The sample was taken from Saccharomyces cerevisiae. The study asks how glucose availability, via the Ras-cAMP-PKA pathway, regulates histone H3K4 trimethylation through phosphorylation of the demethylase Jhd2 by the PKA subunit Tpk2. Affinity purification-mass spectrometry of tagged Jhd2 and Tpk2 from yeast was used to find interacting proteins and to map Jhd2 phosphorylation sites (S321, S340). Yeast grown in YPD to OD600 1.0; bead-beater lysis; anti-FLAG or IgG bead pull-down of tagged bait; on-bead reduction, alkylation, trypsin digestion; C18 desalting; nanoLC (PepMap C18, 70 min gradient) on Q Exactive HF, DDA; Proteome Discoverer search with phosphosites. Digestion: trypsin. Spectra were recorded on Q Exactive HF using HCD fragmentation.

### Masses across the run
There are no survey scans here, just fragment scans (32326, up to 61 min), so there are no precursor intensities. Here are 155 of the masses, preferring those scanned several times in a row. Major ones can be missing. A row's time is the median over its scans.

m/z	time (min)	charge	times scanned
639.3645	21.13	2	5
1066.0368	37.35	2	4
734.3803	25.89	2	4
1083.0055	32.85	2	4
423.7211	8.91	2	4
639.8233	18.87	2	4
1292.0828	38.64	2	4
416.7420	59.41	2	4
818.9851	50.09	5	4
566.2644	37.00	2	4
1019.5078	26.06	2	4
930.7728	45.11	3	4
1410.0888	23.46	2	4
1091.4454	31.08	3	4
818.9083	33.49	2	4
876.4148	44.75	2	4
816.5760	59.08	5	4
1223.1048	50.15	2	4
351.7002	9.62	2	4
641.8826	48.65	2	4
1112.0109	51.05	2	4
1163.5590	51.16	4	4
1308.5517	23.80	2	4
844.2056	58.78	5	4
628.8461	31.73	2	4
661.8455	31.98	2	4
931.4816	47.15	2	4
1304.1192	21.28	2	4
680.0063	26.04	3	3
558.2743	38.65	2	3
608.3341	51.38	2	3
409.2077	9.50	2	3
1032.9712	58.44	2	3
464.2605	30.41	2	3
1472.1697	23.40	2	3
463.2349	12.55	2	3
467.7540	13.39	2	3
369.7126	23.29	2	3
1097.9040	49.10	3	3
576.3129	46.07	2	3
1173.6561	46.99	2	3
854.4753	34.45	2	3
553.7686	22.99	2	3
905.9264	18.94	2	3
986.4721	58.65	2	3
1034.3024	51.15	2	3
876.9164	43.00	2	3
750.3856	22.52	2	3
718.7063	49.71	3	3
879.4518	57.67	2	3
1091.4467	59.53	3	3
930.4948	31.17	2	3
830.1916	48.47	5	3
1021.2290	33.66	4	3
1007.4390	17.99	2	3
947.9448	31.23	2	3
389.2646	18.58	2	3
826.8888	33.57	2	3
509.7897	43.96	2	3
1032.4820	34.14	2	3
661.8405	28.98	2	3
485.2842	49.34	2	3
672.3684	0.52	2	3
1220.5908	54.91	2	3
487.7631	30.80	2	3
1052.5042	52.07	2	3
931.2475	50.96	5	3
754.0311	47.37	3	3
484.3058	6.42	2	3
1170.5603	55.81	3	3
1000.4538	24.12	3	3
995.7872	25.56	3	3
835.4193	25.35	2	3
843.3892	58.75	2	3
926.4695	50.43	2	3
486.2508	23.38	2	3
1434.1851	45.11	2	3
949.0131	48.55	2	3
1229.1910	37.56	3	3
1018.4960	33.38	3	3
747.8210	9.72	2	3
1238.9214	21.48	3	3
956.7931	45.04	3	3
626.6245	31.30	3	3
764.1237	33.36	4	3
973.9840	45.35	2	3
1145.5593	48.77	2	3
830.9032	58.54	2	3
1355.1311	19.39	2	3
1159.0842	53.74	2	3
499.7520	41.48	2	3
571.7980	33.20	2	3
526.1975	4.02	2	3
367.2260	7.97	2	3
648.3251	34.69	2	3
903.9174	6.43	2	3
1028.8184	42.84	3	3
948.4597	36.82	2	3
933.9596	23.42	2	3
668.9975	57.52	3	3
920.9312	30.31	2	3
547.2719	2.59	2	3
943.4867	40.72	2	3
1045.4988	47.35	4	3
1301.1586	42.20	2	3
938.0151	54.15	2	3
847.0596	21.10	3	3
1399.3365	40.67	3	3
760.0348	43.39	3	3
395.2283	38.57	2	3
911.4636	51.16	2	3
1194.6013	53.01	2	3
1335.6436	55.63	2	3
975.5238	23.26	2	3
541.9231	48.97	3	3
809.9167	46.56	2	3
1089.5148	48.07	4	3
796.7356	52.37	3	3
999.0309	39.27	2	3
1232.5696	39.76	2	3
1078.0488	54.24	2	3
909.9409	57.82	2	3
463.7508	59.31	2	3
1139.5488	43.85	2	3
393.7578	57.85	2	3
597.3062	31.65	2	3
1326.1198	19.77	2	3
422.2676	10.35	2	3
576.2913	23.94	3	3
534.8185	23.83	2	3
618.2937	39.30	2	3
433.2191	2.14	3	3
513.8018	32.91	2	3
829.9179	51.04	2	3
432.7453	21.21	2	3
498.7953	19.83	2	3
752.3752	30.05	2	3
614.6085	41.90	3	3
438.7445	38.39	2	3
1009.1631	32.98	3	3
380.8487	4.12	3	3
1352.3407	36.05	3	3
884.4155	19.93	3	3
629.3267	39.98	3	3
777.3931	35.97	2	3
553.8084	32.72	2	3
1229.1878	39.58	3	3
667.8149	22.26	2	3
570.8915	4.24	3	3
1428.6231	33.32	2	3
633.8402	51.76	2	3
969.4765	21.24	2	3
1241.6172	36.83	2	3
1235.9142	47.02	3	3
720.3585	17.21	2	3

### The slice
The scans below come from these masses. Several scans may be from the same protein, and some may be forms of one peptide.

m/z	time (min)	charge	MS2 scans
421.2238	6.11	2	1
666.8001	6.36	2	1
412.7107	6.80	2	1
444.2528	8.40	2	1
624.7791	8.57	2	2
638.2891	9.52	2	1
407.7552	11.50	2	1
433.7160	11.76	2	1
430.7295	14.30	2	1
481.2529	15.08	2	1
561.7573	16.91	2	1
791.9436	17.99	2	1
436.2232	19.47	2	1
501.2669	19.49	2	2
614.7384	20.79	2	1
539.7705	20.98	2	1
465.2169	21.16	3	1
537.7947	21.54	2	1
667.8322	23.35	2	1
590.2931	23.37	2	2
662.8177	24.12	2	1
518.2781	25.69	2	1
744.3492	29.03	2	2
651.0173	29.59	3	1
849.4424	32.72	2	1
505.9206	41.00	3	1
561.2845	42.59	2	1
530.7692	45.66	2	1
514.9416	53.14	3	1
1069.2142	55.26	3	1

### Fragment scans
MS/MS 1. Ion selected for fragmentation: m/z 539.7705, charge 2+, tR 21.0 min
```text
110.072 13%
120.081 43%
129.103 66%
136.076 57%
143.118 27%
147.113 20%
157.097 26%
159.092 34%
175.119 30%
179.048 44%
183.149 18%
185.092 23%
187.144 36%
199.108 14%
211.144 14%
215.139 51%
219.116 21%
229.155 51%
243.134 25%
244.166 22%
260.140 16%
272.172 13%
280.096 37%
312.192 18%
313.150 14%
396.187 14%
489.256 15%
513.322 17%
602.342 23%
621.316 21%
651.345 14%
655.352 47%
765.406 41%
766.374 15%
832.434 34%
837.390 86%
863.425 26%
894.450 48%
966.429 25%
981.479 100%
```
Matched peaks:
| m/z | ion |
|---|---|
| 175.119 | y1+ +R |
| 489.256 | y3+ +QW |
| 602.342 | y4+ +I |
| 765.406 | y5+ +Y |
| 894.450 | y6+ +E |
| 981.479 | y7+ +S |
| 185.092 | b2+ +PS |
| 157.097 | a2+ |
| 136.076 | immonium Y |
| 159.092 | immonium W |
Assignment: PSEYIQWR
Reliability: 99%

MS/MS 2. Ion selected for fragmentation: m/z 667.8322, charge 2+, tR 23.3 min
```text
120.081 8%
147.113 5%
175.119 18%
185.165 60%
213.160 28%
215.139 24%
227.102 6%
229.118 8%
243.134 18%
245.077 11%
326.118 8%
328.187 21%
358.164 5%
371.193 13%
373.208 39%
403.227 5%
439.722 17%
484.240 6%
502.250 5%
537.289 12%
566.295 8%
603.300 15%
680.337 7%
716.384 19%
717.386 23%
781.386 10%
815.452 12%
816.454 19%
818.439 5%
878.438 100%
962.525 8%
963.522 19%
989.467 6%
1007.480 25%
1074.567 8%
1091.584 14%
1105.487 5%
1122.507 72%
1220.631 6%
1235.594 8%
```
Matched peaks:
| m/z | ion |
|---|---|
| 175.119 | y1+ +R |
| 403.227 | y3+ +LD |
| 566.295 | y4+ +Y |
| 680.337 | y5+ +N |
| 781.386 | y6+ +T |
| 878.438 | y7+ +P |
| 439.722 | y7++ |
| 1007.480 | y8+ +E |
| 1122.507 | y9+ +D |
| 1235.594 | y10+ +L |
| 213.160 | b2+ +VL |
| 328.187 | b3+ +D |
| 989.467 | y8-H2O+ |
| 1105.487 | y9-NH3+ |
| 185.165 | a2+ |
| 227.102 | int EP |
| 229.118 | int LD |
| 245.077 | int DE |
| 358.164 | int LDE |
Assignment: VLDEPTNYLDR
Reliability: 99%

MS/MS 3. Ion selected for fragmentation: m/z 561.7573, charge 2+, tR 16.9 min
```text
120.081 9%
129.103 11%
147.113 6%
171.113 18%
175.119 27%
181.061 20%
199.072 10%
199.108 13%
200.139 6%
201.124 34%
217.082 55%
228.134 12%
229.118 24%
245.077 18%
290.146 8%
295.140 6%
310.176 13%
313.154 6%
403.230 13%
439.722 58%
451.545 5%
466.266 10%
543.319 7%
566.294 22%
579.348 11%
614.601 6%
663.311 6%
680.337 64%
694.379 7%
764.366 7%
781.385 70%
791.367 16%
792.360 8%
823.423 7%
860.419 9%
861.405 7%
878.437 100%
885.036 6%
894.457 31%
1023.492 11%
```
Against scan 2, the neutral mass is about 212.15 Da lighter. Shared peaks include scan 2's y1+, y3+, y4+, y5+, y6+, y7+ and y7++.
Matched peaks:
| m/z | ion |
|---|---|
| 175.119 | y1+ +R |
| 290.146 | y2+ +D |
| 403.230 | y3+ +L |
| 566.294 | y4+ +Y |
| 680.337 | y5+ +N |
| 781.385 | y6+ +T |
| 878.437 | y7+ +P |
| 439.722 | y7++ |
| 245.077 | b2+ +DE |
| 663.311 | y5-NH3+ |
| 861.405 | y7-NH3+ |
| 217.082 | a2+ |
| 171.113 | int PT-CO |
| 199.108 | int PT |
| 201.124 | int LD-CO |
| 229.118 | int LD |
| 295.140 | int PTN-H2O |
| 313.154 | int PTN |
Assignment: DEPTNYLDR
Reliability: 99%

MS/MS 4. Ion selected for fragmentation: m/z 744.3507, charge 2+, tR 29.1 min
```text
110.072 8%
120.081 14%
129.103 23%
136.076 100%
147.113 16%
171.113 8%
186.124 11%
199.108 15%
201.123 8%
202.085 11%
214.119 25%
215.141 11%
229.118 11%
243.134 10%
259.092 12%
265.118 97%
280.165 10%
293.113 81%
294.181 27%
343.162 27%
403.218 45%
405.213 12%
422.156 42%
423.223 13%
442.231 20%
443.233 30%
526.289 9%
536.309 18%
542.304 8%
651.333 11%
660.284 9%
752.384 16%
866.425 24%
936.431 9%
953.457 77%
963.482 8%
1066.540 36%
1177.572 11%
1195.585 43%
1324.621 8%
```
Matched peaks:
| m/z | ion |
|---|---|
| 147.113 | y1+ +K |
| 294.181 | y2+ +F |
| 423.223 | y3+ +E |
| 536.309 | y4+ +L |
| 651.333 | y5+ +D |
| 752.384 | y6+ +T |
| 866.425 | y7+ +N |
| 953.457 | y8+ +S |
| 1066.540 | y9+ +L |
| 1195.585 | y10+ +E |
| 1324.621 | y11+ +E |
| 293.113 | b2+ +YE |
| 422.156 | b3+ +E |
| 129.103 | y1-H2O+ |
| 405.213 | y3-H2O+ |
| 936.431 | y8-NH3+ |
| 1177.572 | y10-H2O+ |
| 265.118 | a2+ |
| 201.123 | int LS |
| 215.141 | int EL-CO |
| 229.118 | int DL |
| 243.134 | int EL |
| 259.092 | int EE |
| 120.081 | immonium F |
| 136.076 | immonium Y |
Assignment: YEELSNTDLEFK
Reliability: 99%

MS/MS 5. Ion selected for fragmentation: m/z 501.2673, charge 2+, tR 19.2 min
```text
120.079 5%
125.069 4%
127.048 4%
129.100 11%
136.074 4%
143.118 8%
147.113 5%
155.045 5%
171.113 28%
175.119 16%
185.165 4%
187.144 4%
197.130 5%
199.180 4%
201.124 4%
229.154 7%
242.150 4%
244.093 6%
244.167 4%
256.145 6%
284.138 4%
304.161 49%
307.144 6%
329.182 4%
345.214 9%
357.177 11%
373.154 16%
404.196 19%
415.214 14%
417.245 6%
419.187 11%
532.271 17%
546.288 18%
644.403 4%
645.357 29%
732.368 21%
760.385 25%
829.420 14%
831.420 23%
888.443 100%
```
Matched peaks:
| m/z | ion |
|---|---|
| 175.119 | y1+ +R |
| 304.161 | y2+ +E |
| 419.187 | y3+ +D |
| 532.271 | y4+ +I |
| 645.357 | y5+ +L |
| 760.385 | y6+ +D |
| 831.420 | y7+ +A |
| 888.443 | y8+ +G |
| 171.113 | b2+ +IG |
| 242.150 | b3+ +A |
| 357.177 | b4+ +D |
| 143.118 | a2+ |
| 329.182 | a4+ |
| 244.093 | int GAD |
Assignment: IGADLIDER
Reliability: 99%

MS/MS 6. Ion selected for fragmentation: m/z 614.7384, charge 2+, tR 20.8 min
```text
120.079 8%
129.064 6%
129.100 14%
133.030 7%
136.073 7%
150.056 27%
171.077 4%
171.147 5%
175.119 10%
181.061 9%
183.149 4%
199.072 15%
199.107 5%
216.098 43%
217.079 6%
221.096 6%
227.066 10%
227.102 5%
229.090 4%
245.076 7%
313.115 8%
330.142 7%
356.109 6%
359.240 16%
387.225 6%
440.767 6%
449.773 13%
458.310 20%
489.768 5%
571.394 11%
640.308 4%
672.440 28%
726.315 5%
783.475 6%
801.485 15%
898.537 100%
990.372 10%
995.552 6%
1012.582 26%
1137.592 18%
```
Matched peaks:
| m/z | ion |
|---|---|
| 150.056 | y1+ +M |
| 221.096 | y2+ +A |
| 726.315 | y6+ |
| 245.076 | b2+ +ED |
| 227.066 | b2-H2O+ |
| 356.109 | b3-H2O+ |
| 990.372 | b8-H2O+ |
| 217.079 | a2+ |
| 120.079 | immonium F |
Assignment: EDEEDKFDAM
Reliability: 85%
Alternative assignments: other (prob. 15%)

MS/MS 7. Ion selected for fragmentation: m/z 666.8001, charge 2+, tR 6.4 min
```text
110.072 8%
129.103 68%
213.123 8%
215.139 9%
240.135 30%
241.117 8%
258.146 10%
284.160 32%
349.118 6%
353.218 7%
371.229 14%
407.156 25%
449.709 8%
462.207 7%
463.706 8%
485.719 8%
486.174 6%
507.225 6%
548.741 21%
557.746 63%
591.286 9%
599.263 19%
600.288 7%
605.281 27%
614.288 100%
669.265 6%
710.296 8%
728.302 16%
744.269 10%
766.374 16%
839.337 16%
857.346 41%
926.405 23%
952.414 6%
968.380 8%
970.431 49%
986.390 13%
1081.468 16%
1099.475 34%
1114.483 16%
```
Matched peaks:
| m/z | ion |
|---|---|
| 258.146 | b2+ +KE |
| 371.229 | b3+ +I |
| 766.374 | b6+ +EEH |
| 926.405 | b7+ +C[Carbamidomethyl] |
| 463.706 | b7++ |
| 507.225 | b8++ +S |
| 240.135 | b2-H2O+ |
| 241.117 | b2-NH3+ |
| 353.218 | b3-H2O+ |
| 110.072 | immonium H |
Assignment: KEIEEHC[Carbamidomethyl]SMLG
Reliability: 99%

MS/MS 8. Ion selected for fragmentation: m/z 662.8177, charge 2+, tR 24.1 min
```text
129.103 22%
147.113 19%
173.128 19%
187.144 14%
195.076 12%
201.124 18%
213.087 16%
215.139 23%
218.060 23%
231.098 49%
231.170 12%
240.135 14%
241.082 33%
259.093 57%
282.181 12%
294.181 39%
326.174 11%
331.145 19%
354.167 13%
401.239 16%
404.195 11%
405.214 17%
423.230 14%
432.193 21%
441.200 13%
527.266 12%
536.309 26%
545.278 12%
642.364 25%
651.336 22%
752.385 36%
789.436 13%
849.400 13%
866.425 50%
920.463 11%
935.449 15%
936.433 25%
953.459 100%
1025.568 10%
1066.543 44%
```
Against scan 4, this peptide measures about 163.07 Da lighter. The peaks in common include scan 4's y1+, y2+, y4+, y5+, y6+, y7+, y8+ and y9+. Shifted by that mass: scan 4's b3+ to 259.093 (b2+ here).
Matched peaks:
| m/z | ion |
|---|---|
| 147.113 | y1+ +K |
| 294.181 | y2+ +F |
| 536.309 | y4+ +LE |
| 651.336 | y5+ +D |
| 326.174 | y5++ |
| 752.385 | y6+ +T |
| 866.425 | y7+ +N |
| 953.459 | y8+ +S |
| 1066.543 | y9+ +L |
| 259.093 | b2+ +EE |
| 129.103 | y1-H2O+ |
| 405.214 | y3-H2O+ |
| 849.400 | y7-NH3+ |
| 935.449 | y8-H2O+ |
| 936.433 | y8-NH3+ |
| 241.082 | b2-H2O+ |
| 354.167 | b3-H2O+ |
| 441.200 | b4-H2O+ |
| 231.098 | a2+ |
| 173.128 | int LS-CO |
| 201.124 | int LS |
Assignment: EELSNTDLEFK
Reliability: 99%

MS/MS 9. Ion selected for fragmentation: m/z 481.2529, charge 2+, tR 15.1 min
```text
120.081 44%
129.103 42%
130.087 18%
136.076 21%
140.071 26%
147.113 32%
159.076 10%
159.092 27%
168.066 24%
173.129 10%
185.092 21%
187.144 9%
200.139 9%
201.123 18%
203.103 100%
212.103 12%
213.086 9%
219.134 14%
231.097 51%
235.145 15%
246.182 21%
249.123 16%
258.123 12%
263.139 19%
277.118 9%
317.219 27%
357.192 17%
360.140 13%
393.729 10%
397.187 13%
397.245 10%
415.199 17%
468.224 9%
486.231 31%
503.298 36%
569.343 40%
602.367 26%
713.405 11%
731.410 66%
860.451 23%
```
Matched peaks:
| m/z | ion |
|---|---|
| 147.113 | y1+ +K |
| 246.182 | y2+ +V |
| 317.219 | y3+ +A |
| 503.298 | y4+ +W |
| 602.367 | y5+ +V |
| 731.410 | y6+ +E |
| 860.451 | y7+ +E |
| 231.097 | b2+ +TE |
| 360.140 | b3+ +E |
| 129.103 | y1-H2O+ |
| 130.087 | y1-NH3+ |
| 713.405 | y6-H2O+ |
| 213.086 | b2-H2O+ |
| 203.103 | a2+ |
| 258.123 | int WA |
| 357.192 | int VWA |
| 397.187 | int EVW-H2O |
| 415.199 | int EVW |
| 159.092 | immonium W |
Assignment: TEEVWAVK
Reliability: 99%

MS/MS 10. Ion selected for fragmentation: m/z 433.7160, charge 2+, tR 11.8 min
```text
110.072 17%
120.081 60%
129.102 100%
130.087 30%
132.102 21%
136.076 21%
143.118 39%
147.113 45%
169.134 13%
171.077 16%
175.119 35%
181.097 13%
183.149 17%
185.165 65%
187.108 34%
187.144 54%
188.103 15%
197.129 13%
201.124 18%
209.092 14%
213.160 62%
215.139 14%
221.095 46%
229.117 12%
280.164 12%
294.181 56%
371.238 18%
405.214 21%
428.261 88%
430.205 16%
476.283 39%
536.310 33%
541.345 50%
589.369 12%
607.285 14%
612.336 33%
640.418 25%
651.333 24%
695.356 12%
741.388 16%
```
Compared with scan 8, this peptide measures about 458.20 Da lighter. The peaks in common include that scan's y1+, y2+, y4+ and y5+.
Matched peaks:
| m/z | ion |
|---|---|
| 147.113 | y1+ +K |
| 294.181 | y2+ +F |
| 536.310 | y4+ +LE |
| 651.333 | y5+ +D |
| 129.102 | y1-H2O+ |
| 130.087 | y1-NH3+ |
| 405.214 | y3-H2O+ |
| 188.103 | a2+ |
| 120.081 | immonium F |
Assignment: NTDLEFK
Reliability: 98%

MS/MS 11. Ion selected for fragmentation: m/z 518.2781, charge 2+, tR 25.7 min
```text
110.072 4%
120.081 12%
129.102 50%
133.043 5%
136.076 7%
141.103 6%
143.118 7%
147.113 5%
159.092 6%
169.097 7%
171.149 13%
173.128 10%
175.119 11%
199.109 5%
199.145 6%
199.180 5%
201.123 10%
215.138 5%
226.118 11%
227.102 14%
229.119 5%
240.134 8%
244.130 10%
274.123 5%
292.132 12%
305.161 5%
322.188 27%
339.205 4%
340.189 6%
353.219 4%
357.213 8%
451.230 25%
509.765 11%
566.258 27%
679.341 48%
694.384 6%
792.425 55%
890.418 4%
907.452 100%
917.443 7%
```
Matched peaks:
| m/z | ion |
|---|---|
| 175.119 | y1+ +R |
| 322.188 | y2+ +F |
| 451.230 | y3+ +E |
| 566.258 | y4+ +D |
| 679.341 | y5+ +L |
| 792.425 | y6+ +I |
| 907.452 | y7+ +D |
| 244.130 | b2+ +KD |
| 357.213 | b3+ +I |
| 305.161 | y2-NH3+ |
| 890.418 | y7-NH3+ |
| 226.118 | b2-H2O+ |
| 227.102 | b2-NH3+ |
| 339.205 | b3-H2O+ |
| 340.189 | b3-NH3+ |
| 509.765 | prec-NH3++ |
| 201.123 | int DI-CO |
| 229.119 | int DI |
| 120.081 | immonium F |
Assignment: KDILDEFR
Reliability: 99%

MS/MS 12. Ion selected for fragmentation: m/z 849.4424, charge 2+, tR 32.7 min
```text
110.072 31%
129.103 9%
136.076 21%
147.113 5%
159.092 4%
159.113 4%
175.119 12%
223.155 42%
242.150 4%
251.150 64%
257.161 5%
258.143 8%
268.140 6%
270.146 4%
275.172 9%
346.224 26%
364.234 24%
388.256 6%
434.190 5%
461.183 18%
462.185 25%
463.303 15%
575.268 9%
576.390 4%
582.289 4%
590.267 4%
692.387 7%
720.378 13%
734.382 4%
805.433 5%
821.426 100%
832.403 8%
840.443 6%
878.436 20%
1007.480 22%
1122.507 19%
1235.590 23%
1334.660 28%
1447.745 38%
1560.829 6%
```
Matched peaks:
| m/z | ion |
|---|---|
| 175.119 | y1+ +R |
| 878.436 | y7+ |
| 1007.480 | y8+ +E |
| 1122.507 | y9+ +D |
| 1235.590 | y10+ +L |
| 1334.660 | y11+ +V |
| 1447.745 | y12+ +L |
| 1560.829 | y13+ +L |
| 251.150 | b2+ +HL |
| 364.234 | b3+ +L |
| 463.303 | b4+ +V |
| 576.390 | b5+ +L |
| 346.224 | b3-H2O+ |
| 223.155 | a2+ |
| 840.443 | prec-H2O++ |
| 110.072 | immonium H |
| 136.076 | immonium Y |
Assignment: HLLVLDEPTNYLDR
Reliability: 50%
Alternative assignments: HLIVLDEPTNYLDR (prob. 50%)
The I/L forms fit the peaks equally well.

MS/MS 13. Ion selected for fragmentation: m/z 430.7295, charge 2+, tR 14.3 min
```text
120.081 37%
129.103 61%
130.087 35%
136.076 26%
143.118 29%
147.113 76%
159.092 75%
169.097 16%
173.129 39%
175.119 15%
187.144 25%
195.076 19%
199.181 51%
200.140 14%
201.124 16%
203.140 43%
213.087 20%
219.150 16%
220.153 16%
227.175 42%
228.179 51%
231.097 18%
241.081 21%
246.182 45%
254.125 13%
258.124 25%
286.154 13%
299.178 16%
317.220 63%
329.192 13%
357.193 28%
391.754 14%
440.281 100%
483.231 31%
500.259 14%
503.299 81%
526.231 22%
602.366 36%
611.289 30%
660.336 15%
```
Relative to scan 9, this peptide measures about 101.05 Da lighter. Recurring here: scan 9's y1+, y2+, y3+, y4+ and y5+.
Matched peaks:
| m/z | ion |
|---|---|
| 147.113 | y1+ +K |
| 246.182 | y2+ +V |
| 317.220 | y3+ +A |
| 503.299 | y4+ +W |
| 602.366 | y5+ +V |
| 129.103 | y1-H2O+ |
| 130.087 | y1-NH3+ |
| 241.081 | b2-H2O+ |
| 526.231 | b4-H2O+ |
| 231.097 | a2+ |
| 357.193 | int VWA |
| 159.092 | immonium W |
Assignment: EEVWAVK
Reliability: 99%

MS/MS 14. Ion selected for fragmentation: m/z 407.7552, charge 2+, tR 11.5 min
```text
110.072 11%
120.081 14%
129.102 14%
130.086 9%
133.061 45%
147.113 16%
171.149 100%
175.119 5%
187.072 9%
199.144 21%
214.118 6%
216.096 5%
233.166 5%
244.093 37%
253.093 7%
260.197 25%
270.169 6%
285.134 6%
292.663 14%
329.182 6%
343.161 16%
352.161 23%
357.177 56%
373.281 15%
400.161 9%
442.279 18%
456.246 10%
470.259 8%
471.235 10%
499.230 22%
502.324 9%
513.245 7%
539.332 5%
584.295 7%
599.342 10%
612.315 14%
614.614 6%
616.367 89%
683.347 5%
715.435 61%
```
Matched peaks:
| m/z | ion |
|---|---|
| 147.113 | y1+ +K |
| 260.197 | y2+ +L |
| 373.281 | y3+ +L |
| 502.324 | y4+ +E |
| 616.367 | y5+ +N |
| 715.435 | y6+ +V |
| 199.144 | b2+ +VV |
| 129.102 | y1-H2O+ |
| 130.086 | y1-NH3+ |
| 599.342 | y5-NH3+ |
| 171.149 | a2+ |
| 214.118 | int VN |
| 216.096 | int NE-CO |
| 244.093 | int NE |
| 343.161 | int VNE |
| 357.177 | int NEL |
| 456.246 | int VNEL |
| 470.259 | int NELL |
Assignment: VVNELLK
Reliability: 99%

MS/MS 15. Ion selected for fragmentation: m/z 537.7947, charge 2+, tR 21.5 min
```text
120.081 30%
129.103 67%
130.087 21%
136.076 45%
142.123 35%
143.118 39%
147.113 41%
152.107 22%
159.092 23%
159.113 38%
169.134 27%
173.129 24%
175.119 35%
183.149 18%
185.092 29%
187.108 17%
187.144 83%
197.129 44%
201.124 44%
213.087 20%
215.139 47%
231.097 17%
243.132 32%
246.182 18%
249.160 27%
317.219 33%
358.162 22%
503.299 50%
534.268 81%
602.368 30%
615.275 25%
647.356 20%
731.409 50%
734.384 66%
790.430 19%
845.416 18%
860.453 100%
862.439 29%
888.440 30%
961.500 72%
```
Compared with scan 9, the neutral mass is about 113.08 Da heavier. Shared peaks include that scan's y1+, y2+, y3+, y4+, y5+, y6+ and y7+.
Matched peaks:
| m/z | ion |
|---|---|
| 147.113 | y1+ +K |
| 246.182 | y2+ +V |
| 317.219 | y3+ +A |
| 503.299 | y4+ +W |
| 602.368 | y5+ +V |
| 731.409 | y6+ +E |
| 860.453 | y7+ +E |
| 961.500 | y8+ +T |
| 215.139 | b2+ +LT |
| 129.103 | y1-H2O+ |
| 130.087 | y1-NH3+ |
| 197.129 | b2-H2O+ |
| 187.144 | a2+ |
| 213.087 | int TE-H2O |
| 231.097 | int TE |
| 358.162 | int EEV |
| 159.092 | immonium W |
Assignment: LTEEVWAVK
Reliability: 99%

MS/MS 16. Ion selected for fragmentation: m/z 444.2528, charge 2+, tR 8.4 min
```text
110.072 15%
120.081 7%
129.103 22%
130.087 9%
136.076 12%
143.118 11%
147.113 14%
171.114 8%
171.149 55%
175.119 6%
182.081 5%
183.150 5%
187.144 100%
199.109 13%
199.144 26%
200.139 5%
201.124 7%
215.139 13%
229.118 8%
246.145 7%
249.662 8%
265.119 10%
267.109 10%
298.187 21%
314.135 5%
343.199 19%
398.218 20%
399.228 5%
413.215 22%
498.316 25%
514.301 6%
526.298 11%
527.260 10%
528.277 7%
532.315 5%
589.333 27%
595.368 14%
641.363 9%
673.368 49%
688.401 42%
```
Matched peaks:
| m/z | ion |
|---|---|
| 147.113 | y1+ +K |
| 413.215 | y3+ +HE |
| 526.298 | y4+ +L |
| 673.368 | y5+ +F |
| 215.139 | b2+ +TI |
| 129.103 | y1-H2O+ |
| 130.087 | y1-NH3+ |
| 187.144 | a2+ |
| 398.218 | int FLH |
| 527.260 | int FLHE |
| 110.072 | immonium H |
| 120.081 | immonium F |
Assignment: TIFLHEK
Reliability: 95%

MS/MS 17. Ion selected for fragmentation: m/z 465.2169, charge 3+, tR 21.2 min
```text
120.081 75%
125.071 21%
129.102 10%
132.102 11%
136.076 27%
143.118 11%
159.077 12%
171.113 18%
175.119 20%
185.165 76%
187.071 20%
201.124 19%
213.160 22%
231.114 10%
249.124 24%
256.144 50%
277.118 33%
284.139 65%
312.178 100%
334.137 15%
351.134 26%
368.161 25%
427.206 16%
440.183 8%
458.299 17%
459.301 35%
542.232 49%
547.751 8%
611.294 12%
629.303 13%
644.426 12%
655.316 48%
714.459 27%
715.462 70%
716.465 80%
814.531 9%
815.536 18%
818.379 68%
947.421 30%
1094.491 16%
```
Matched peaks:
| m/z | ion |
|---|---|
| 175.119 | y1+ +R |
| 312.178 | y2+ +H |
| 427.206 | y3+ +D |
| 542.232 | y4+ +D |
| 655.316 | y5+ +I |
| 818.379 | y6+ +Y |
| 947.421 | y7+ +E |
| 1094.491 | y8+ +F |
| 547.751 | y8++ |
| 171.113 | b2+ +IG |
| 143.118 | a2+ |
| 334.137 | int GEF |
| 440.183 | int FEY |
| 120.081 | immonium F |
| 136.076 | immonium Y |
Assignment: IGEFEYIDDHR
Reliability: 99%

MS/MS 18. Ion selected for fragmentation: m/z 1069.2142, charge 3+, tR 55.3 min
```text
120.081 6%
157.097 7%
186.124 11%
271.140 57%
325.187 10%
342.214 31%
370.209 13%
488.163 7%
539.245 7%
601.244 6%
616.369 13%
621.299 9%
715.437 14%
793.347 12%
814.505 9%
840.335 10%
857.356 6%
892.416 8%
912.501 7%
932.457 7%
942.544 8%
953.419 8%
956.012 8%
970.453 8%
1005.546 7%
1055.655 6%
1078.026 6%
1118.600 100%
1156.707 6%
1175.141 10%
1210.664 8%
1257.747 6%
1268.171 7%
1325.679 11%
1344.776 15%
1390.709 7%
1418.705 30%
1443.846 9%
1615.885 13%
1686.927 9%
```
Matched peaks:
| m/z | ion |
|---|---|
| 616.369 | y5+ |
| 715.437 | y6+ +V |
| 814.505 | y7+ +V |
| 1055.655 | y9+ +LQ |
| 1156.707 | y10+ +T |
| 1257.747 | y11+ +T |
| 1344.776 | y12+ +S |
| 1443.846 | y13+ +V |
| 1615.885 | y15+ +GD |
| 1686.927 | y16+ +A |
| 912.501 | y17++ +H |
| 956.012 | y18++ +S |
| 1005.546 | y19++ +V |
| 1118.600 | y21++ +PE |
| 1175.141 | y22++ +I |
| 1210.664 | y23++ +A |
| 1268.171 | y24++ +D |
| 1325.679 | y25++ +D |
| 1418.705 | y27++ +GE |
| 157.097 | b2+ +VG |
| 271.140 | b3+ +N |
| 370.209 | b4+ +V |
| 857.356 | b9+ |
| 970.453 | b10+ +I |
| 539.245 | b6-NH3+ |
| 840.335 | b9-NH3+ |
| 953.419 | b10-NH3+ |
| 342.214 | a4+ |
| 621.299 | int PEVSHA |
Assignment: VGNVGEDDAIPEVSHAGDVSTTLQVVNELLK
Reliability: 99%

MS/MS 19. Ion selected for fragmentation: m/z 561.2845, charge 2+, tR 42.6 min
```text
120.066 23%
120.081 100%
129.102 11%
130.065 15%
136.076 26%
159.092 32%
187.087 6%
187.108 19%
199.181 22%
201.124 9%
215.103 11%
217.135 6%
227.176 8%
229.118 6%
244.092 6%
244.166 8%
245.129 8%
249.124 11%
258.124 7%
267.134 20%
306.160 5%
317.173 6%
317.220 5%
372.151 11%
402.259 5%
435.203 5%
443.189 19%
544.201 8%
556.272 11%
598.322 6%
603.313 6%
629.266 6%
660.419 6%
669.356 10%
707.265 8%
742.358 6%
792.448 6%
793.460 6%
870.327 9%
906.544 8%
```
Matched peaks:
| m/z | ion |
|---|---|
| 120.066 | y1+ +T |
| 267.134 | y2+ +F |
| 227.176 | b2+ +II |
| 598.322 | b5+ +DQQ |
| 669.356 | b6+ +A |
| 249.124 | y2-H2O+ |
| 435.203 | y3-H2O+ |
| 199.181 | a2+ |
| 201.124 | int ID-CO |
| 229.118 | int ID |
| 244.092 | int DQ |
| 258.124 | int AW |
| 372.151 | int DQQ |
| 443.189 | int DQQA |
| 120.081 | immonium F |
| 159.092 | immonium W |
Assignment: IIDQQAWFT
Reliability: 99%

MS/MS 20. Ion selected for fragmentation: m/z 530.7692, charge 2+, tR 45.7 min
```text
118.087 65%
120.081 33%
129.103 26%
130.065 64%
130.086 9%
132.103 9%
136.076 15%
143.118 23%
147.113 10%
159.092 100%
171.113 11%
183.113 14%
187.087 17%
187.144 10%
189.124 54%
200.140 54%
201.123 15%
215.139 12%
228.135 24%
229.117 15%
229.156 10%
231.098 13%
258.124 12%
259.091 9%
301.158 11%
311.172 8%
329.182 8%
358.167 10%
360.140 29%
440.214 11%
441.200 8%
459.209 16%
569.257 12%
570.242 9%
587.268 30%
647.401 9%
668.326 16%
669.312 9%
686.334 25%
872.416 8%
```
Matched peaks:
| m/z | ion |
|---|---|
| 118.087 | y1+ +V |
| 189.124 | y2+ +A |
| 228.135 | b2+ +NL |
| 329.182 | b3+ +T |
| 587.268 | b5+ +EE |
| 686.334 | b6+ +V |
| 872.416 | b7+ +W |
| 171.113 | y2-H2O+ |
| 311.172 | b3-H2O+ |
| 440.214 | b4-H2O+ |
| 441.200 | b4-NH3+ |
| 569.257 | b5-H2O+ |
| 570.242 | b5-NH3+ |
| 668.326 | b6-H2O+ |
| 669.312 | b6-NH3+ |
| 200.140 | a2+ |
| 187.144 | int LT-CO |
| 201.123 | int EV-CO |
| 215.139 | int LT |
| 229.117 | int EV |
| 231.098 | int TE |
| 258.124 | int WA |
| 259.091 | int EE |
| 360.140 | int TEE |
| 459.209 | int TEEV |
| 159.092 | immonium W |
Assignment: NLTEEVWAV
Reliability: 99%

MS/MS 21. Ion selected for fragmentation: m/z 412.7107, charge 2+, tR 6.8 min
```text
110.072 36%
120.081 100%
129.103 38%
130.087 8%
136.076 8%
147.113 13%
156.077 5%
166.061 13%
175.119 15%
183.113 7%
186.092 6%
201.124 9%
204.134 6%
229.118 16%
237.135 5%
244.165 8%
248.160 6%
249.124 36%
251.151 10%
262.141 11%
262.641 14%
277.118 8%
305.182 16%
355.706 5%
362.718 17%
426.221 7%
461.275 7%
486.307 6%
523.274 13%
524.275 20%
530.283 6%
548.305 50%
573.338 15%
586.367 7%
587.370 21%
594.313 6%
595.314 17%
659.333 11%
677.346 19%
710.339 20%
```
Matched peaks:
| m/z | ion |
|---|---|
| 147.113 | y1+ +K |
| 248.160 | y2+ +T |
| 305.182 | y3+ +G |
| 461.275 | y5+ +GV |
| 548.305 | y6+ +S |
| 677.346 | y7+ +E |
| 277.118 | b2+ +FE |
| 129.103 | y1-H2O+ |
| 130.087 | y1-NH3+ |
| 659.333 | y7-H2O+ |
| 249.124 | a2+ |
| 120.081 | immonium F |
Assignment: FESGVGTK
Reliability: 99%

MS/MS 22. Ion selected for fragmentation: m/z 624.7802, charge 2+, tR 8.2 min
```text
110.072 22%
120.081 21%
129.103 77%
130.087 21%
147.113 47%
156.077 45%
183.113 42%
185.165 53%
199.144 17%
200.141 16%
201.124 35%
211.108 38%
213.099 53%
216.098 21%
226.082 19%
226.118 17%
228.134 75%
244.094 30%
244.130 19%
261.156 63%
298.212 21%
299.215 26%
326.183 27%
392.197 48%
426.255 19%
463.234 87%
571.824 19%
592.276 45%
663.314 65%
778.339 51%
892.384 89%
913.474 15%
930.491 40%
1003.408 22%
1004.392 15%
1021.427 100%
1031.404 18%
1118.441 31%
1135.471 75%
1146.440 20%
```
Matched peaks:
| m/z | ion |
|---|---|
| 147.113 | y1+ +K |
| 261.156 | y2+ +N |
| 392.197 | y3+ +M |
| 463.234 | y4+ +A |
| 592.276 | y5+ +E |
| 663.314 | y6+ +A |
| 778.339 | y7+ +D |
| 892.384 | y8+ +N |
| 1021.427 | y9+ +E |
| 1135.471 | y10+ +N |
| 228.134 | b2+ +IN |
| 129.103 | y1-H2O+ |
| 130.087 | y1-NH3+ |
| 244.130 | y2-NH3+ |
| 1003.408 | y9-H2O+ |
| 1004.392 | y9-NH3+ |
| 1118.441 | y10-NH3+ |
| 211.108 | b2-NH3+ |
| 200.141 | a2+ |
| 216.098 | int NE-CO |
| 226.082 | int NE-H2O |
| 244.094 | int NE |
Assignment: INENDAEAMNK
Reliability: 99%

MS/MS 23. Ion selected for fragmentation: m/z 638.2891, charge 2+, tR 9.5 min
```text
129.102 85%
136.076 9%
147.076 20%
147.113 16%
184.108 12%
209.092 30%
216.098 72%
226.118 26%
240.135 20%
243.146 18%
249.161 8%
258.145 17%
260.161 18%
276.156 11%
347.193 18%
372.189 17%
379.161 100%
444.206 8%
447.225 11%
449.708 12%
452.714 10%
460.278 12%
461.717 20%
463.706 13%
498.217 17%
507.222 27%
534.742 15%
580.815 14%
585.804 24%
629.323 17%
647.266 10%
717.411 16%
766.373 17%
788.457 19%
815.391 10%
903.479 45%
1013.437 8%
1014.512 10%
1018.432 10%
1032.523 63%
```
Compared with scan 7, this peptide measures about 57.02 Da lighter. Shared peaks include that scan's b2+, b6+, b7++ and b8++.
Matched peaks:
| m/z | ion |
|---|---|
| 647.266 | y5+ |
| 1018.432 | y8+ +IEE |
| 258.145 | b2+ +KE |
| 766.373 | b6+ |
| 463.706 | b7++ +C[Carbamidomethyl] |
| 1013.437 | b8+ +S |
| 507.222 | b8++ |
| 240.135 | b2-H2O+ |
| 498.217 | b8-H2O++ |
Assignment: KEIEEHC[Carbamidomethyl]SML
Reliability: 99%

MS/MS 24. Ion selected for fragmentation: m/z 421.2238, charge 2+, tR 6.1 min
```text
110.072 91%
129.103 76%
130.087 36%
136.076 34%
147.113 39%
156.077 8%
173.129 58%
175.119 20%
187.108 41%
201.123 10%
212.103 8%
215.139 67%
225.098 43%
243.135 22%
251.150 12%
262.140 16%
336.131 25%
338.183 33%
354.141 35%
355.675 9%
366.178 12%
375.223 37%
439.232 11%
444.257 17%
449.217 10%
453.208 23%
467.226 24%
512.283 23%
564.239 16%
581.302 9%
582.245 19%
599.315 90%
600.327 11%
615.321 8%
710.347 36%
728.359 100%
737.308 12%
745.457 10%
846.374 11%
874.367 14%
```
Matched peaks:
| m/z | ion |
|---|---|
| 147.113 | y1+ +K |
| 262.140 | y2+ +D |
| 375.223 | y3+ +L |
| 512.283 | y4+ +H |
| 599.315 | y5+ +S |
| 728.359 | y6+ +E |
| 243.135 | b2+ +IE |
| 467.226 | b4+ +SH |
| 129.103 | y1-H2O+ |
| 130.087 | y1-NH3+ |
| 581.302 | y5-H2O+ |
| 710.347 | y6-H2O+ |
| 355.675 | y6-H2O++ |
| 449.217 | b4-H2O+ |
| 215.139 | a2+ |
| 439.232 | a4+ |
| 225.098 | int SH |
| 251.150 | int HL |
| 336.131 | int ESH-H2O |
| 338.183 | int SHL |
| 354.141 | int ESH |
| 366.178 | int HLD |
| 453.208 | int SHLD |
| 110.072 | immonium H |
Assignment: IESHLDK
Reliability: 99%

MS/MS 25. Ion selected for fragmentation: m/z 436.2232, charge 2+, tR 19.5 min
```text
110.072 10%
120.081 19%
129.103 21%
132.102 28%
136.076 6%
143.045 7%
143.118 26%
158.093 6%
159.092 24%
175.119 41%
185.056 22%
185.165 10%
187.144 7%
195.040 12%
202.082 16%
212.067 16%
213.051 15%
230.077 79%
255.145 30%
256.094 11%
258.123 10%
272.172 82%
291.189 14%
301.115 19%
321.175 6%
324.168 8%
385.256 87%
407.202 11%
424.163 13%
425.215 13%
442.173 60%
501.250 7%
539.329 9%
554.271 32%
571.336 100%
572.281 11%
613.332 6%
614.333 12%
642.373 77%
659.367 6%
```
Matched peaks:
| m/z | ion |
|---|---|
| 175.119 | y1+ +R |
| 272.172 | y2+ +P |
| 385.256 | y3+ +I |
| 571.336 | y4+ +W |
| 642.373 | y5+ +A |
| 230.077 | b2+ +DN |
| 301.115 | b3+ +A |
| 158.093 | y1-NH3+ |
| 255.145 | y2-NH3+ |
| 212.067 | b2-H2O+ |
| 213.051 | b2-NH3+ |
| 202.082 | a2+ |
| 258.123 | int AW |
| 159.092 | immonium W |
Assignment: DNAWIPR
Reliability: 50%
Alternative assignments: DNAWLPR (prob. 50%)
The I/L forms fit the peaks equally well.

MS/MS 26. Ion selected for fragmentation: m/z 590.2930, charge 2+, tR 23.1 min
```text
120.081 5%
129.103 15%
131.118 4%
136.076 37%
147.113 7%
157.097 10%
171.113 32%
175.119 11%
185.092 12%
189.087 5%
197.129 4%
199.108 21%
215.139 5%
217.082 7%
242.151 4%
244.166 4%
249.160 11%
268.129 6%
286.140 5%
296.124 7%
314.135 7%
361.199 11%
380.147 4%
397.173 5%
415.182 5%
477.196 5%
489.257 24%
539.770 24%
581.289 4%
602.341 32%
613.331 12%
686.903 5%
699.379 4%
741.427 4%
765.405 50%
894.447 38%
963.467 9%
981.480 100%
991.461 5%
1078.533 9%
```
Against scan 1, the neutral mass is about 101.05 Da heavier. Shared peaks include that scan's y1+, y3+, y4+, y5+, y6+ and y7+. Shifted by that mass: scan 1's b2+ to 286.140 (b3+ here).
Matched peaks:
| m/z | ion |
|---|---|
| 175.119 | y1+ +R |
| 361.199 | y2+ +W |
| 489.257 | y3+ +Q |
| 602.341 | y4+ +I |
| 765.405 | y5+ +Y |
| 894.447 | y6+ +E |
| 981.480 | y7+ +S |
| 1078.533 | y8+ +P |
| 539.770 | y8++ |
| 199.108 | b2+ +TP |
| 286.140 | b3+ +S |
| 415.182 | b4+ +E |
| 963.467 | y7-H2O+ |
| 268.129 | b3-H2O+ |
| 397.173 | b4-H2O+ |
| 171.113 | a2+ |
| 581.289 | prec-H2O++ |
| 157.097 | int PS-CO |
| 185.092 | int PS |
| 189.087 | int SE-CO |
| 217.082 | int SE |
| 242.151 | int IQ |
| 296.124 | int PSE-H2O |
| 314.135 | int PSE |
| 380.147 | int SEY |
| 477.196 | int PSEY |
| 136.076 | immonium Y |
Assignment: TPSEYIQWR
Reliability: 99%

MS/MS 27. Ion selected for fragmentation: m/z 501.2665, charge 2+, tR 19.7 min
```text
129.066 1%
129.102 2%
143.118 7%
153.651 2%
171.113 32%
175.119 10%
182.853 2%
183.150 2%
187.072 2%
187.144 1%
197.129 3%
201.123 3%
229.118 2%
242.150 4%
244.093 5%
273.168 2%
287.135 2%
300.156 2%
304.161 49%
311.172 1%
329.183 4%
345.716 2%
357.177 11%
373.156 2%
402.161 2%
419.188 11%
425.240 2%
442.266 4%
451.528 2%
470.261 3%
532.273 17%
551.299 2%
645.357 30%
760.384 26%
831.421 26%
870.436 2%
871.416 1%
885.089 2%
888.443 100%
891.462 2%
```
The same precursor as scan 5. The peaks in common include scan 5's y1+, y2+, y3+, y4+, y5+, y6+, y7+ and y8+.
Matched peaks:
| m/z | ion |
|---|---|
| 175.119 | y1+ +R |
| 304.161 | y2+ +E |
| 419.188 | y3+ +D |
| 532.273 | y4+ +I |
| 645.357 | y5+ +L |
| 760.384 | y6+ +D |
| 831.421 | y7+ +A |
| 888.443 | y8+ +G |
| 171.113 | b2+ +IG |
| 242.150 | b3+ +A |
| 357.177 | b4+ +D |
| 470.261 | b5+ +L |
| 287.135 | y2-NH3+ |
| 402.161 | y3-NH3+ |
| 870.436 | y8-H2O+ |
| 871.416 | y8-NH3+ |
| 143.118 | a2+ |
| 329.183 | a4+ |
| 442.266 | a5+ |
| 129.066 | int GA |
| 187.072 | int AD |
| 201.123 | int DL-CO |
| 229.118 | int DL |
| 244.093 | int GAD |
| 300.156 | int ADL |
Assignment: IGADLIDER
Reliability: 99%

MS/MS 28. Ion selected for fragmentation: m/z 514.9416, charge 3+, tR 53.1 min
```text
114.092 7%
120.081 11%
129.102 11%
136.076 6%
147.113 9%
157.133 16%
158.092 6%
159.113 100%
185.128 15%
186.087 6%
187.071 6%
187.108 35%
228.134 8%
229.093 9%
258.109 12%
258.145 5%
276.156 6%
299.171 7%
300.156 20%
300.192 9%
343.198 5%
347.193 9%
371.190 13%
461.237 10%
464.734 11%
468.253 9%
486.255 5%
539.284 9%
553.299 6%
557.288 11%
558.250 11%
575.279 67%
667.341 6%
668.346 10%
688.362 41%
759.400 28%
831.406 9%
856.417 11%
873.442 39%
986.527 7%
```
Matched peaks:
| m/z | ion |
|---|---|
| 147.113 | y1+ +K |
| 276.156 | y2+ +E |
| 347.193 | y3+ +A |
| 461.237 | y4+ +N |
| 575.279 | y5+ +N |
| 688.362 | y6+ +I |
| 759.400 | y7+ +A |
| 873.442 | y8+ +N |
| 986.527 | y9+ +L |
| 187.108 | b2+ +SV |
| 300.192 | b3+ +L |
| 486.255 | b5+ +AD |
| 557.288 | b6+ +A |
| 129.102 | y1-H2O+ |
| 258.145 | y2-H2O+ |
| 558.250 | y5-NH3+ |
| 856.417 | y8-NH3+ |
| 539.284 | b6-H2O+ |
| 159.113 | a2+ |
| 157.133 | int LA-CO |
| 158.092 | int NA-CO |
| 185.128 | int LA |
| 186.087 | int NA |
| 187.071 | int AD |
| 228.134 | int LN |
| 229.093 | int NN |
| 258.109 | int ADA |
| 299.171 | int ALN |
| 300.156 | int LAD |
| 371.190 | int LADA |
Assignment: SVLADALNAINNAEK
Reliability: 99%

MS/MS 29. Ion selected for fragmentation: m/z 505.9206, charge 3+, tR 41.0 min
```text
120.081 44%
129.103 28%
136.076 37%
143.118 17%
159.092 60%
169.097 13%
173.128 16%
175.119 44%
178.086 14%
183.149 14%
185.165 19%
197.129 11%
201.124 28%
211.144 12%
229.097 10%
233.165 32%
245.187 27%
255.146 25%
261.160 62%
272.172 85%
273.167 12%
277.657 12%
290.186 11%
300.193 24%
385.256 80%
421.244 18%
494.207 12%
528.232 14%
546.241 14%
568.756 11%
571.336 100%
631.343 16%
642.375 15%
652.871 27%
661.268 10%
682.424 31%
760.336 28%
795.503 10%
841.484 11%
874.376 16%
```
Matched peaks:
| m/z | ion |
|---|---|
| 175.119 | y1+ +R |
| 272.172 | y2+ +P |
| 385.256 | y3+ +I |
| 571.336 | y4+ +W |
| 642.375 | y5+ +A |
| 197.129 | b2+ +VP |
| 546.241 | b5+ +MMS |
| 760.336 | b7+ +VD |
| 874.376 | b8+ +N |
| 255.146 | y2-NH3+ |
| 277.657 | y4-NH3++ |
| 528.232 | b5-H2O+ |
| 183.149 | int IP-CO |
| 211.144 | int IP |
| 661.268 | int PMMSVD |
| 159.092 | immonium W |
Assignment: VPMMSVDNAWIPR
Reliability: 50%
Alternative assignments: VPMMSVDNAWLPR (prob. 50%)
The I/L forms fit the peaks equally well.

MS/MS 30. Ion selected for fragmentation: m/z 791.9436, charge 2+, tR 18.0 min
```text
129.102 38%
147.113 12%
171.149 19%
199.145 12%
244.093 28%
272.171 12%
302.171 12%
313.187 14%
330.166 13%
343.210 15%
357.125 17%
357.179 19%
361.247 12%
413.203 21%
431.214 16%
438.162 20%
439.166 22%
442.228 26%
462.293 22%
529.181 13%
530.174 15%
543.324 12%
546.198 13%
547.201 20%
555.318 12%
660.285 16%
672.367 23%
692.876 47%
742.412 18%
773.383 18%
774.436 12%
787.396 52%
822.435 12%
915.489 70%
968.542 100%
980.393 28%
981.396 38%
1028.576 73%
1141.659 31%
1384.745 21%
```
Against scan 14, the neutral mass is about 768.38 Da heavier. The peaks in common include that scan's b2+. Shifted by that mass: that scan's y1+ to 915.489 (y8+ here), y2+ to 1028.576 (y9+ here), y3+ to 1141.659 (y10+ here), y5+ to 1384.745 (y12+ here).
Matched peaks:
| m/z | ion |
|---|---|
| 272.171 | y2+ +PR |
| 343.210 | y3+ +A |
| 543.324 | y5+ +TV |
| 672.367 | y6+ +E |
| 787.396 | y7+ +D |
| 915.489 | y8+ +K |
| 1028.576 | y9+ +L |
| 1141.659 | y10+ +L |
| 1384.745 | y12+ +NE |
| 692.876 | y12++ |
| 742.412 | y13++ +V |
| 199.145 | b2+ +VV |
| 313.187 | b3+ +N |
| 442.228 | b4+ +E |
| 555.318 | b5+ +L |
| 171.149 | a2+ |
| 244.093 | int NE |
| 330.166 | int ETV |
| 357.179 | int NEL |
Assignment: VVNELLKDETVAPR
Reliability: 99%

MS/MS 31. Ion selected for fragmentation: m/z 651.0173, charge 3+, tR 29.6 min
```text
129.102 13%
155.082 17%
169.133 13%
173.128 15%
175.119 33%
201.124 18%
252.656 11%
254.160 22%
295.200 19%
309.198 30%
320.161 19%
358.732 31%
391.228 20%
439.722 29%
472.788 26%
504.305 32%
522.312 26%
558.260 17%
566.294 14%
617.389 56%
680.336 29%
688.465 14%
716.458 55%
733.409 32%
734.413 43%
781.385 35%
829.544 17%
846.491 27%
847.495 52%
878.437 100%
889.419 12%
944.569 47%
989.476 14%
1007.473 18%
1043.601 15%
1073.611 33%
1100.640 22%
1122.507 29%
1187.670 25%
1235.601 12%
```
Compared with scan 2, the neutral mass is about 616.38 Da heavier. The peaks in common include scan 2's y4+, y5+, y6+, y7+, y7++, y8+, y9+ and y10+. Moved by the same mass: that scan's b2+ to 829.544 (b7+ here), b3+ to 944.569 (b8+ here).
Matched peaks:
| m/z | ion |
|---|---|
| 175.119 | y1+ +R |
| 566.294 | y4+ +YLD |
| 680.336 | y5+ +N |
| 781.385 | y6+ +T |
| 878.437 | y7+ +P |
| 439.722 | y7++ |
| 1007.473 | y8+ +E |
| 1122.507 | y9+ +D |
| 1235.601 | y10+ +L |
| 254.160 | b2+ +RP |
| 504.305 | b4+ +HL |
| 252.656 | b4++ |
| 617.389 | b5+ +I |
| 309.198 | b5++ |
| 716.458 | b6+ +V |
| 358.732 | b6++ |
| 829.544 | b7+ +L |
| 944.569 | b8+ +D |
| 472.788 | b8++ |
| 1073.611 | b9+ +E |
| 989.476 | y8-H2O+ |
| 688.465 | a6+ |
Assignment: RPHLIVLDEPTNYLDR
Reliability: 99%

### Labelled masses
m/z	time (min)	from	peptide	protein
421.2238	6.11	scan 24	IESHLDK	YEF3 (or a close relative)
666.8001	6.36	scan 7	KEIEEHC[Carbamidomethyl]SMLG	YEF3
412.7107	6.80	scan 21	FESGVGTK	YEF3
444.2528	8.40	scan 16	TIFLHEK	YEF3 (or a close relative)
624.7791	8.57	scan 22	INENDAEAMNK	YEF3 (or a close relative)
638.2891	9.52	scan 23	KEIEEHC[Carbamidomethyl]SML	YEF3
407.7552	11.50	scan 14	VVNELLK	YEF3
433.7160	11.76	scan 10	NTDLEFK	YEF3
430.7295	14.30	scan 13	EEVWAVK	YEF3
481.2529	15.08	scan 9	TEEVWAVK	YEF3
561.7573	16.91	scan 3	DEPTNYLDR	YEF3 (or a close relative)
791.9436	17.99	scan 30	VVNELLKDETVAPR	YEF3
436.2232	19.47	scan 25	DNAWIPR (I or L uncertain)	YEF3 (or a close relative)
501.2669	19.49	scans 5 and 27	IGADLIDER	YEF3
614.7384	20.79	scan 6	EDEEDKFDAM	YEF3
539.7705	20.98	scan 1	PSEYIQWR	YEF3 (or a close relative)
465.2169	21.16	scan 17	IGEFEYIDDHR	RPS22A (or a close relative)
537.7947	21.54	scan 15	LTEEVWAVK	YEF3
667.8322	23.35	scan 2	VLDEPTNYLDR	YEF3 (or a close relative)
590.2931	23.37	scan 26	TPSEYIQWR	YEF3 (or a close relative)
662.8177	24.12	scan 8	EELSNTDLEFK	YEF3
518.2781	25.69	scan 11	KDILDEFR	YEF3
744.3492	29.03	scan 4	YEELSNTDLEFK	YEF3
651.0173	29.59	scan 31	RPHLIVLDEPTNYLDR	YEF3 (or a close relative)
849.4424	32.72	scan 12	HLLVLDEPTNYLDR (I or L uncertain)	YEF3 (or a close relative)
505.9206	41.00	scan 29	VPMMSVDNAWIPR (I or L uncertain)	YEF3 (or a close relative)
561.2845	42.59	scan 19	IIDQQAWFT	YEF3
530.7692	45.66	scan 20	NLTEEVWAV	YEF3
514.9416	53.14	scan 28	SVLADALNAINNAEK	RPS22A (or a close relative)
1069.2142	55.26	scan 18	VGNVGEDDAIPEVSHAGDVSTTLQVVNELLK	YEF3

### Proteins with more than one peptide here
- Scans 1, 2, 3, 4, 5, 6, 7, 8, 9, 10, 11, 12, 13, 14, 15, 16, 18, 19, 20, 21, 22, 23, 24, 25, 26, 27, 29, 30 and 31: 28 peptides of Elongation factor 3A (YEF3, P16521). These scans cover residues 320-357, 368-385, 392-398, 401-408, 513-520, 638-649, 744-759, 776-786, 830-842, 873-883, 914-929, 958-967 and 992-1001 of its 1044 residues. 11 of the peptides could also come from a close relative.
- Scans 17 and 28: 2 peptides of Small ribosomal subunit protein uS8A (RPS22A, P0C0W1). These scans cover residues 5-19 and 47-57 of its 130 residues. Each could also come from a close relative.